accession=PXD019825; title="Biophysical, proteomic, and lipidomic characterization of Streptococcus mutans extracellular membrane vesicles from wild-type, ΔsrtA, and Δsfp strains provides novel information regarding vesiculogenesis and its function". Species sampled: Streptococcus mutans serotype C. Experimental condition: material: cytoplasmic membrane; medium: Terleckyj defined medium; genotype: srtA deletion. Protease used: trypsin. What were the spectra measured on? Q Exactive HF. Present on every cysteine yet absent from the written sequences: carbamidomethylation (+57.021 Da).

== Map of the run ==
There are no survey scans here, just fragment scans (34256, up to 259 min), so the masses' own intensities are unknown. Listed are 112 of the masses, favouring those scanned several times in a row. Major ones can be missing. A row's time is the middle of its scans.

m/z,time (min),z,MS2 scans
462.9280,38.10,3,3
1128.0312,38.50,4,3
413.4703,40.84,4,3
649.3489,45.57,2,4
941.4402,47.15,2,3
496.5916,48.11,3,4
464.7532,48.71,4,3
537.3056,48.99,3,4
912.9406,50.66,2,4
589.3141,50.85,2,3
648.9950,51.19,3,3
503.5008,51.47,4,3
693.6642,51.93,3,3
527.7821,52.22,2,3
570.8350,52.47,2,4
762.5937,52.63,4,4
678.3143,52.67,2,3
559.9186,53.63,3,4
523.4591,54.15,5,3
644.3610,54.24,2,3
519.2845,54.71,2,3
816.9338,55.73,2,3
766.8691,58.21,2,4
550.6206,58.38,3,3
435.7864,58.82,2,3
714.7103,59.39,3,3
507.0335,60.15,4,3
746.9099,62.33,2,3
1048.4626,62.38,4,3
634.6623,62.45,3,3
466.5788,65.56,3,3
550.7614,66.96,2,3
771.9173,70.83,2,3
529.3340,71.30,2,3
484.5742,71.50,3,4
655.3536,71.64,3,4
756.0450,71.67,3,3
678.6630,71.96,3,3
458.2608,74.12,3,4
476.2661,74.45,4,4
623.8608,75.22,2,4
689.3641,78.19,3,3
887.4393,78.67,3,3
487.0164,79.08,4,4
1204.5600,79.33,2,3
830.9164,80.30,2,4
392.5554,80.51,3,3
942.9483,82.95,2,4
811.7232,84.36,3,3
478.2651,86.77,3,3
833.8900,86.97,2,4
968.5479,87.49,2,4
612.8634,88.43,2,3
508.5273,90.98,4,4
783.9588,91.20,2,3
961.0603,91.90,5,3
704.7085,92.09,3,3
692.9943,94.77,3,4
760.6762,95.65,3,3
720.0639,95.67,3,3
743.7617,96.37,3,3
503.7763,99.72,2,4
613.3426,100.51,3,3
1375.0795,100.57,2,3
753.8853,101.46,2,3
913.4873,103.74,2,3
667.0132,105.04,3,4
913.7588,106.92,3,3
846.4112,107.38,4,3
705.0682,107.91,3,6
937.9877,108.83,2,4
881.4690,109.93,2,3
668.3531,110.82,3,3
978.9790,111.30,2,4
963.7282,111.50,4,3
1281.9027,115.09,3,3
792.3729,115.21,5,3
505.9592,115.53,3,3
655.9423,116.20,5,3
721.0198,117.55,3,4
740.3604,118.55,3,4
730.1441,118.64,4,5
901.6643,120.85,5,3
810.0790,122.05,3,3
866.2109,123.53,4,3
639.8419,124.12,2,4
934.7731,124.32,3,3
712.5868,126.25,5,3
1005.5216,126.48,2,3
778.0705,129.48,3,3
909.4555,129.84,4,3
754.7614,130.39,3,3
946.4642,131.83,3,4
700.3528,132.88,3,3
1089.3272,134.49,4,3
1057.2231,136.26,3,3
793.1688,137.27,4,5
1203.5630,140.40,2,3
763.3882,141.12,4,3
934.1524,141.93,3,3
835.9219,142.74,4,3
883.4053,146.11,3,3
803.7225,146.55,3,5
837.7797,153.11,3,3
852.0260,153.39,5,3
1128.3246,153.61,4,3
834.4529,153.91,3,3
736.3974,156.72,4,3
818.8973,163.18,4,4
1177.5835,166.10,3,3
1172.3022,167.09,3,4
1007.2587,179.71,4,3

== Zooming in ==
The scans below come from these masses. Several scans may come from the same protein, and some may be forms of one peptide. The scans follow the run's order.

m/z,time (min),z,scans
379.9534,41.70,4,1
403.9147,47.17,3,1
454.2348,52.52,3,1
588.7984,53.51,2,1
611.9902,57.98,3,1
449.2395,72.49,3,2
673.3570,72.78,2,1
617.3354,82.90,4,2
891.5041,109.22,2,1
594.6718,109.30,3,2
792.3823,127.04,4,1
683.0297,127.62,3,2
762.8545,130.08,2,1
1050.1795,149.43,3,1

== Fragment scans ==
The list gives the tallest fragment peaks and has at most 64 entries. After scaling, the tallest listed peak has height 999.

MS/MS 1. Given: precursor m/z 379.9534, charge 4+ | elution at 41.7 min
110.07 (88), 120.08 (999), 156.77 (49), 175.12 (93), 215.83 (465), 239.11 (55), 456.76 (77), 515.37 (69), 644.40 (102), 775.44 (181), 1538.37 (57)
Best candidate: FNELTHMEVLKR
Probability: 0.90
Other possibilities: nothing close
From: Uridylate kinase (pyrH, Q8DSY1)
Matched peaks:
y1 175.12
y4 515.37
y5 644.40
y6 775.44
y7++ 456.76
internal TH 239.11
imm(H) 110.07
imm(F) 120.08

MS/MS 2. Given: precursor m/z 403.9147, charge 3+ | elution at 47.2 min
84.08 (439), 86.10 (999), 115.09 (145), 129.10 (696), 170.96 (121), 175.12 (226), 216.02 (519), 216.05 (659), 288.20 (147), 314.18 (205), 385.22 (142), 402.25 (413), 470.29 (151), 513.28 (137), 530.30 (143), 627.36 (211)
Best candidate: LKLIDPQNIR
Probability: 0.98
Other possibilities: nothing close
From: FAD:protein FMN transferase (IGS65_002805, A0AAX1K3V2)
Matched peaks:
y1 175.12
y2 288.20
y3 402.25
y4 530.30
y5 627.36
y5++ 314.18
y3-NH3 385.22
y4-NH3 513.28
imm(K-NH3) 84.08
imm(L/I) 86.10

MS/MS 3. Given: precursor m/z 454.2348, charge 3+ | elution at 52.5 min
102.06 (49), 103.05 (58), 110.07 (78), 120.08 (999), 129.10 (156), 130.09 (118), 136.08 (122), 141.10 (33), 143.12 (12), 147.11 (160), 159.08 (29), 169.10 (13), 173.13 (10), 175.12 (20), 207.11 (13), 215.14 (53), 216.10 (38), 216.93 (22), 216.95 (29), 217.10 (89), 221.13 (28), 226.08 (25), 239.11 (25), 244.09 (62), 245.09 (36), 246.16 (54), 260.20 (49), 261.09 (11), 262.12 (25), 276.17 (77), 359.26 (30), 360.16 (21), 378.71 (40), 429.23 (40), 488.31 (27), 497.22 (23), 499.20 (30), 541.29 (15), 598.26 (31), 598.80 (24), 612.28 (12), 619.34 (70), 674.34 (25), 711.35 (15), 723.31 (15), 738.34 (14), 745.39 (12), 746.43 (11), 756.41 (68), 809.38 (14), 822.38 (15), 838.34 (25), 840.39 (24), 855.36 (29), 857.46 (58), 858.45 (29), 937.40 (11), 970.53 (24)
Compared with scan 1, this peptide measures about 156.10 Da lighter. Shifted by that mass, divided by the ion's charge: that scan's y4 to 359.26 (y3 here), y5 to 488.31 (y4 here), y6 to 619.34 (y5 here), y7++ to 378.71 (y6++ here).
Best candidate: FNELTHMEVLK
Probability: 0.99
Other possibilities: nothing close
From: Uridylate kinase (pyrH, Q8DSY1)
Matched peaks:
y1 147.11
y2 260.20
y3 359.26
y4 488.31
y5 619.34
y6 756.41
y6++ 378.71
y7 857.46
y7++ 429.23
y8 970.53
b2 262.12
y1-H2O 129.10
y1-NH3 130.09
y9-H2O++ 541.29
b2-NH3 245.09
internal LT 215.14
internal NE-CO 216.10
internal NE-H2O 226.08
internal TH 239.11
internal NE 244.09
internal ME 261.09
internal MEV 360.16
internal HMEV 497.22
internal THME 499.20
imm(E) 102.06
imm(H) 110.07
imm(F) 120.08

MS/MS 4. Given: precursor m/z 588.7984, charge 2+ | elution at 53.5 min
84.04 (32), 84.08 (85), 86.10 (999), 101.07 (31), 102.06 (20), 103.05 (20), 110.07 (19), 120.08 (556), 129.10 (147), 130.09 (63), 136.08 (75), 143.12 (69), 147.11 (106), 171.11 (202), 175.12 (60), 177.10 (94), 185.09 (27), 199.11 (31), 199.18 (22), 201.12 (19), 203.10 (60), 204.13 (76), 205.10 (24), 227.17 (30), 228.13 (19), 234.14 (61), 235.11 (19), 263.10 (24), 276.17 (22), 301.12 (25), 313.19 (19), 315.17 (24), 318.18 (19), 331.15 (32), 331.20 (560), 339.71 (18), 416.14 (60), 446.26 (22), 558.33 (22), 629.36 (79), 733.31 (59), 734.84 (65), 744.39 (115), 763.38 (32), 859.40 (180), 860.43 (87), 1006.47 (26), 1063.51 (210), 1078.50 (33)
Best candidate: IGFDDANIPSK
Probability: 0.99
Other possibilities: nothing close
From: FAD:protein FMN transferase (IGS65_002805, A0AAX1K3V2)
Matched peaks:
y1 147.11
y2 234.14
y3 331.20
y5 558.33
y6 629.36
y7 744.39
y9 1006.47
y10 1063.51
b2 171.11
b3 318.18
b7 733.31
y1-H2O 129.10
y1-NH3 130.09
y3-H2O 313.19
a2 143.12
internal GF-CO 177.10
internal PS 185.09
internal GF 205.10
internal NI 228.13
internal FD-CO 235.11
internal FD 263.10
internal DAN 301.12
internal DDAN 416.14
imm(K-NH3) 84.08
imm(L/I) 86.10
imm(F) 120.08

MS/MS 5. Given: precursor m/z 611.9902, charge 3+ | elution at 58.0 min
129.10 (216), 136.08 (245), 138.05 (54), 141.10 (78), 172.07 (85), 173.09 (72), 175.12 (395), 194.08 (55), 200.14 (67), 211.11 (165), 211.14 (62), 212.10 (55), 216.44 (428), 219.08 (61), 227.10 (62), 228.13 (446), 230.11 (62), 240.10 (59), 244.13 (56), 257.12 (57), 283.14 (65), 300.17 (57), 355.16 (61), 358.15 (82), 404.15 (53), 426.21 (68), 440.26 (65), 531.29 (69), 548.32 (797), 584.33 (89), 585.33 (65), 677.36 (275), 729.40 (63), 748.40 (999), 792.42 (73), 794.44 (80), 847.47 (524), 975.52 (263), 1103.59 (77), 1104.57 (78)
Best candidate: VQTAIAM[Oxidation]QQVAEPYIR
Probability: 0.99
Other possibilities: nothing close
From: Uridylate kinase (pyrH, Q8DSY1)
Matched peaks:
y1 175.12
y4 548.32
y5 677.36
y6 748.40
y7 847.47
y8 975.52
y9 1103.59
b2 228.13
b6 584.33
y4-NH3 531.29
b2-NH3 211.11
a2 200.14
internal TA 173.09
internal QT-H2O 212.10
internal AM[Oxidation] 219.08
internal EP 227.10
internal QT 230.11
internal QQ 257.12
imm(Y) 136.08

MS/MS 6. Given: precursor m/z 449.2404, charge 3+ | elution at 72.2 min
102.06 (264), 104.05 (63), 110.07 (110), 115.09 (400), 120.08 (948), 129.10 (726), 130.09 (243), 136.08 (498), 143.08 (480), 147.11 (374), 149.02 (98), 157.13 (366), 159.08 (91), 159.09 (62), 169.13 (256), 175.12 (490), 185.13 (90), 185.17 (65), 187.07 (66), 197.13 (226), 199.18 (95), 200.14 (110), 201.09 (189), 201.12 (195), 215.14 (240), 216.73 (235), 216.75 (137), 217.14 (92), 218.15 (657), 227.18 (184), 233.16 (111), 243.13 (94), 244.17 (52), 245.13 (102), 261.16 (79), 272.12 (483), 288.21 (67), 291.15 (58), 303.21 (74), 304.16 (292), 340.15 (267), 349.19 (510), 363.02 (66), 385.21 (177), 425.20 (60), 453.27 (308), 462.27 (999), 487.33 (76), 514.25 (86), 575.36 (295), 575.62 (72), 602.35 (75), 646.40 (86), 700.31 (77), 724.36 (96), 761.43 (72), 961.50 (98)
Best candidate: AAEIEADAILMAK
Probability: 0.99
Other possibilities: nothing close
From: Uridylate kinase (pyrH, Q8DSY1)
Matched peaks:
y1 147.11
y2 218.15
y3 349.19
y4 462.27
y5 575.36
y6 646.40
y7 761.43
y9 961.50
b2 143.08
b3 272.12
b4 385.21
b5 514.25
b7 700.31
y1-H2O 129.10
y1-NH3 130.09
y2-H2O 200.14
y2-NH3 201.12
a2 115.09
internal AI-CO 157.13
internal AD-CO 159.08
internal AI 185.13
internal AD 187.07
internal IL-CO 199.18
internal AE 201.09
internal EI-CO 215.14
internal LM-CO 217.14
internal IL 227.18
internal EI 243.13
internal LM 245.13
imm(E) 102.06
imm(M) 104.05

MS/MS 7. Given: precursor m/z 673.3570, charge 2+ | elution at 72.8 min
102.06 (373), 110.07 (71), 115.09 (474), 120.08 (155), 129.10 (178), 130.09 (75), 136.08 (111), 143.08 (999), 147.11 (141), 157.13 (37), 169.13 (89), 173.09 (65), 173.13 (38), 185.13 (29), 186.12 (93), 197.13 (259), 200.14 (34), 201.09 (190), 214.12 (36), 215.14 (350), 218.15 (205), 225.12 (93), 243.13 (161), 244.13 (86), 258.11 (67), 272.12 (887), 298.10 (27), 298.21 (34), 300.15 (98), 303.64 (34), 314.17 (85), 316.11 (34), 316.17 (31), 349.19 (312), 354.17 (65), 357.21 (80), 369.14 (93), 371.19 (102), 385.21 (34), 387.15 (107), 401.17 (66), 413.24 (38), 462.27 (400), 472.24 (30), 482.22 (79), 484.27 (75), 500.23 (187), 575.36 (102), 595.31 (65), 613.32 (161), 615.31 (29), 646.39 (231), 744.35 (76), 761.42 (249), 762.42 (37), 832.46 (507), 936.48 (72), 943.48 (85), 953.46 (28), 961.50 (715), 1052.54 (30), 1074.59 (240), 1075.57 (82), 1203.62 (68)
Same neutral mass as scan 6, in a different charge state. Shared peaks include scan 6's y1, y2, y3, y4, y5, y6, y7 and y9.
Best candidate: AAEIEADAILMAK
Probability: 0.99
Other possibilities: nothing close
From: Uridylate kinase (pyrH, Q8DSY1)
Matched peaks:
y1 147.11
y2 218.15
y3 349.19
y4 462.27
y5 575.36
y6 646.39
y7 761.42
y8 832.46
y9 961.50
y10 1074.59
y11 1203.62
b2 143.08
b3 272.12
b4 385.21
y1-H2O 129.10
y1-NH3 130.09
y2-H2O 200.14
a2 115.09
a3 244.13
a4 357.21
internal AI-CO 157.13
internal AE-CO 173.09
internal AI 185.13
internal AE 201.09
internal EI-CO 215.14
internal EI-H2O 225.12
internal EI 243.13
internal ADA 258.11
internal EAD-H2O 298.10
internal AIL 298.21
internal DAI 300.15
internal AEI 314.17
internal EAD 316.11
internal LMA 316.17
internal ADAI 371.19
internal EADA 387.15
internal DAIL 413.24
imm(E) 102.06

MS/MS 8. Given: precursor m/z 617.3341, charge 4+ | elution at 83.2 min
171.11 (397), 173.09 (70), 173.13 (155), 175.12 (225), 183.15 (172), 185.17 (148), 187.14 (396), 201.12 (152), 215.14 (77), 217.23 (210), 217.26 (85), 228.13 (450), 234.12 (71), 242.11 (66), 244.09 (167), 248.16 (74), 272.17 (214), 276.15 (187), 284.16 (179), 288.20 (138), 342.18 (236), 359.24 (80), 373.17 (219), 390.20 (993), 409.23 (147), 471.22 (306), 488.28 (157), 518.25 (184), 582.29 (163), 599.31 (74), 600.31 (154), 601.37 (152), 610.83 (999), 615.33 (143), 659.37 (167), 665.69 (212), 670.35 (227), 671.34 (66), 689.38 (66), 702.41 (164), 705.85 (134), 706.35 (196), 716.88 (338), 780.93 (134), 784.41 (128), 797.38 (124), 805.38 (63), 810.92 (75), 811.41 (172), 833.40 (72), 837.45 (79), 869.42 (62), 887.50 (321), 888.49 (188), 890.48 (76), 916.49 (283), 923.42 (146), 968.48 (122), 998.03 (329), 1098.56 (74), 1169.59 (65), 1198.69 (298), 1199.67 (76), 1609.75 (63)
Best candidate: no confident match

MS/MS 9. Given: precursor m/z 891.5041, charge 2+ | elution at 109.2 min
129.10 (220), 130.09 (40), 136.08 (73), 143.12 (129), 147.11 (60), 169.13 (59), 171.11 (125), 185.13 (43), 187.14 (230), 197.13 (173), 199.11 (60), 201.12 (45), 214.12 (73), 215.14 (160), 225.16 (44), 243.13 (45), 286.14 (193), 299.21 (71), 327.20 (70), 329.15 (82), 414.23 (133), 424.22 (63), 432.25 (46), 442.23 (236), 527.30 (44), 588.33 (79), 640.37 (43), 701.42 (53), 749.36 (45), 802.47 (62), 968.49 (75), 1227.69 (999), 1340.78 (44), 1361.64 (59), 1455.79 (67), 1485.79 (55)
Best candidate: GVGIDIPTVQTIAQEIK
Probability: 0.99
Other possibilities: nothing close
From: Uridylate kinase (pyrH, Q8DSY1)
Matched peaks:
y1 147.11
y5 588.33
y6 701.42
y7 802.47
y11 1227.69
y12 1340.78
y13 1455.79
b3 214.12
b4 327.20
b5 442.23
y1-NH3 130.09
b5-H2O 424.22
a2 129.10
a4 299.21
a5 414.23
internal GI-CO 143.12
internal GI 171.11
internal IA 185.13
internal TI-CO 187.14
internal TI-H2O 197.13
internal PT 199.11
internal TV 201.12
internal TI 215.14
internal EI 243.13
internal GID 286.14
internal AQE 329.15

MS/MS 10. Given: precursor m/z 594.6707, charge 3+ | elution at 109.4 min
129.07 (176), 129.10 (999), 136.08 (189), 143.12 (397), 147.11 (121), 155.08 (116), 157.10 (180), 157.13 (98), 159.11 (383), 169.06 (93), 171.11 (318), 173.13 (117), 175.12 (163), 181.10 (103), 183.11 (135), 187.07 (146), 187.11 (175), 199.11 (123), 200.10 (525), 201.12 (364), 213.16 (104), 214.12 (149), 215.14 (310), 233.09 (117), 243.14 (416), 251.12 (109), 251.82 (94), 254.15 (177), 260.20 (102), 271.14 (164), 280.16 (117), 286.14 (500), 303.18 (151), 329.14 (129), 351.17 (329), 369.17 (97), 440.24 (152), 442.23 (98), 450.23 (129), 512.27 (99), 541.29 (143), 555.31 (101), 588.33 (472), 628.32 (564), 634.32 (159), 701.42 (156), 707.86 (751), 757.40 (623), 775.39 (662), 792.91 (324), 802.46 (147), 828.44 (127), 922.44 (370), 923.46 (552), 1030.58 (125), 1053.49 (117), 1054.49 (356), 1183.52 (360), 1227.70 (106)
Same neutral mass as scan 9, at another charge and at about the same time. Shared peaks include scan 9's b3, b5, y1, y5, y6, y7 and y11.
Best candidate: GVGIDIPTVQTIAQEIK
Probability: 0.99
Other possibilities: nothing close
From: Uridylate kinase (pyrH, Q8DSY1)
Matched peaks:
y1 147.11
y2 260.20
y5 588.33
y6 701.42
y7 802.46
y11 1227.70
b2 157.10
b3 214.12
b5 442.23
b6 555.31
a2 129.10
Likely interfering peptide: EGLSVLEMFFSTHGAR [z=3] - y1 175.12, b2 187.07, y3 303.18, y4 440.24, y5 541.29, y6 628.32, y7 775.39, y9 1053.49

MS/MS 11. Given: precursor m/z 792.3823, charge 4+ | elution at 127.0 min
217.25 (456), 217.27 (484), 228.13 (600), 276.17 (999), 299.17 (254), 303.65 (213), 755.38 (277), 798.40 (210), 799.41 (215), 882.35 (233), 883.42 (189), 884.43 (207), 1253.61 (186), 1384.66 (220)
Best candidate: VQADYTGM[Oxidation]LGTVMN[Deamidated]ALVMADALQHAGVDTR via the M+1 peak
Probability: 0.25
Other possibilities: VQADYTGM[Oxidation]LGTVMNALVMADALQHAGVDTR via the M+2 peak (0.20); VQADYTGMLGTVM[Oxidation]NALVMADALQHAGVDTR via the M+2 peak (0.10); other (0.45)
From: Uridylate kinase (pyrH, Q8DSY1), if the peptide is right
Matched peaks (top candidate):
y2 276.17
y7 755.38
y12 1253.61
y13 1384.66
b2 228.13
b3 299.17
b8 882.35
y17-NH3++ 883.42

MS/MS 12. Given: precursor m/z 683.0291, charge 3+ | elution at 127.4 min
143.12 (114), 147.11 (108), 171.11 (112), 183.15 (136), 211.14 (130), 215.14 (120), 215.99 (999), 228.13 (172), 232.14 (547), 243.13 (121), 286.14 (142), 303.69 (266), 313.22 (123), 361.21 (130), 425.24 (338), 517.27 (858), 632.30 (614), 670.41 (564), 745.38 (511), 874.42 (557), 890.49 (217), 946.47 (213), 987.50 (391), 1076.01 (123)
Best candidate: LGGIVAGCAFLIELDGLDGR via the M+1 peak
Probability: 0.90
Other possibilities: nothing close
From: Adenine phosphoribosyltransferase (apt, Q8DT95)
Matched peaks:
y2 232.14
y5 517.27
y6 632.30
y7 745.38
y8 874.42
y9 987.50
b2 171.11
b3 228.13
b10 946.47
a2 143.12
internal IE-CO 215.14
internal IE 243.13
internal LDG 286.14

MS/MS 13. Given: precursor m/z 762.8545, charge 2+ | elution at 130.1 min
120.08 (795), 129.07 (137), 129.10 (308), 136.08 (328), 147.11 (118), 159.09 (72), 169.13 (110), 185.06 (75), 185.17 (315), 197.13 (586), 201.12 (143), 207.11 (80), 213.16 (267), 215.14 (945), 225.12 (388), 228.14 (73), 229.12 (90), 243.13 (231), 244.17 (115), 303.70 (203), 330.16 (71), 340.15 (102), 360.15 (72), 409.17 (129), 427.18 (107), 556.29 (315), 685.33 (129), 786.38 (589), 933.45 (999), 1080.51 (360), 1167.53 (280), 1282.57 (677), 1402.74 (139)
Best candidate: EIDSFFTEFFSR
Probability: 0.99
Other possibilities: nothing close
From: Nuclear transport factor 2 family protein (IGS65_002135, A0AAX1K3D9)
Matched peaks:
y4 556.29
y5 685.33
y6 786.38
y7 933.45
y8 1080.51
y9 1167.53
y10 1282.57
b2 243.13
b2-H2O 225.12
b3-H2O 340.15
b4-H2O 427.18
a2 215.14
a3 330.16
internal ID-CO 201.12
internal ID 229.12
imm(F) 120.08

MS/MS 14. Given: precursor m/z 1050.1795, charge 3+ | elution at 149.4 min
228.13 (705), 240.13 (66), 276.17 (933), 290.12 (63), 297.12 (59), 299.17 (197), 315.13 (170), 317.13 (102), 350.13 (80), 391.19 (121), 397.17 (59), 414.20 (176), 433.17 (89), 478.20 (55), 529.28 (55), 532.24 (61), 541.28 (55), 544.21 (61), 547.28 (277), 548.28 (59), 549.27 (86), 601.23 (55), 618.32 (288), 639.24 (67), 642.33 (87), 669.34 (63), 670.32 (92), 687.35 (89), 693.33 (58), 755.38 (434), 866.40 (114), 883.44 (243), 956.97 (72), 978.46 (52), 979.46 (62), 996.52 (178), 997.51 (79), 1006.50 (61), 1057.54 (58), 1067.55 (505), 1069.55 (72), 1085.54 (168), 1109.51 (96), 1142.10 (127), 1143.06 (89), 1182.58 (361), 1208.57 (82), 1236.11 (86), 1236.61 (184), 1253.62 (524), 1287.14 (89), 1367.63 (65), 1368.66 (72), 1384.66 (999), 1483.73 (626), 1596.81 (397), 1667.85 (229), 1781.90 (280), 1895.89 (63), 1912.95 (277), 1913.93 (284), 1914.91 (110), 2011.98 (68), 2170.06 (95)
Best candidate: VQADYTGMLGTVMNALVMADALQHAGVDTR
Probability: 0.99
Other possibilities: nothing close
From: Uridylate kinase (pyrH, Q8DSY1)
Matched peaks:
y2 276.17
y3 391.19
y5 547.28
y6 618.32
y7 755.38
y8 883.44
y9 996.52
y10 1067.55
y11 1182.58
y12 1253.62
y13 1384.66
y14 1483.73
y15 1596.81
y16 1667.85
y17 1781.90
y18 1912.95
y18++ 956.97
y19 2011.98
y19++ 1006.50
y21 2170.06
y21++ 1085.54
y22++ 1142.10
y24++ 1236.11
b2 228.13
b3 299.17
b4 414.20
b9 979.46
b13 1367.63
b18 1895.89
y5-H2O 529.28
y8-NH3 866.40
y19-H2O++ 997.51
b4-NH3 397.17
internal TGM 290.12
internal QAD 315.13
internal MNA 317.13
internal ADY 350.13
internal QADY 478.20
y24++ isotope 1236.61

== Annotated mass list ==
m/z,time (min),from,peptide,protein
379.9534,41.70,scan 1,FNELTHMEVLKR,pyrH
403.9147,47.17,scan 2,LKLIDPQNIR,FAD:protein FMN transferase (A0AAX1K3V2)
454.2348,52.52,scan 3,FNELTHMEVLK,pyrH
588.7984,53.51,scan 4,IGFDDANIPSK,FAD:protein FMN transferase (A0AAX1K3V2)
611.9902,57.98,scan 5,VQTAIAM[Oxidation]QQVAEPYIR,pyrH
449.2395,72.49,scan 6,AAEIEADAILMAK,pyrH
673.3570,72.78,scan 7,AAEIEADAILMAK,pyrH
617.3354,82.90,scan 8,not assigned,-
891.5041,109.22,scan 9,GVGIDIPTVQTIAQEIK,pyrH
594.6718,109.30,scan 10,GVGIDIPTVQTIAQEIK,pyrH
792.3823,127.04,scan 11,VQADYTGM[Oxidation]LGTVMN[Deamidated]ALVMADALQHAGVDTR via the M+1 peak (only a guess),"pyrH, if the peptide is right"
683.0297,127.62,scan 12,LGGIVAGCAFLIELDGLDGR via the M+1 peak,apt
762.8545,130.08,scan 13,EIDSFFTEFFSR,Nuclear transport factor 2 family protein (A0AAX1K3D9)
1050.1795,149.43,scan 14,VQADYTGMLGTVMNALVMADALQHAGVDTR,pyrH

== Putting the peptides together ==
- Scans 1, 3, 5, 6, 7, 9, 10 and 14: 6 peptides of Uridylate kinase (pyrH, Q8DSY1). These scans cover residues 23-39, 71-116, 150-162 and 182-193 of its 245 residues. Scan 11 may belong here too.
- Scans 2 and 4: 2 peptides of FAD:protein FMN transferase (IGS65_002805, A0AAX1K3V2). These scans cover residues 99-109 and 116-125 of its 311 residues.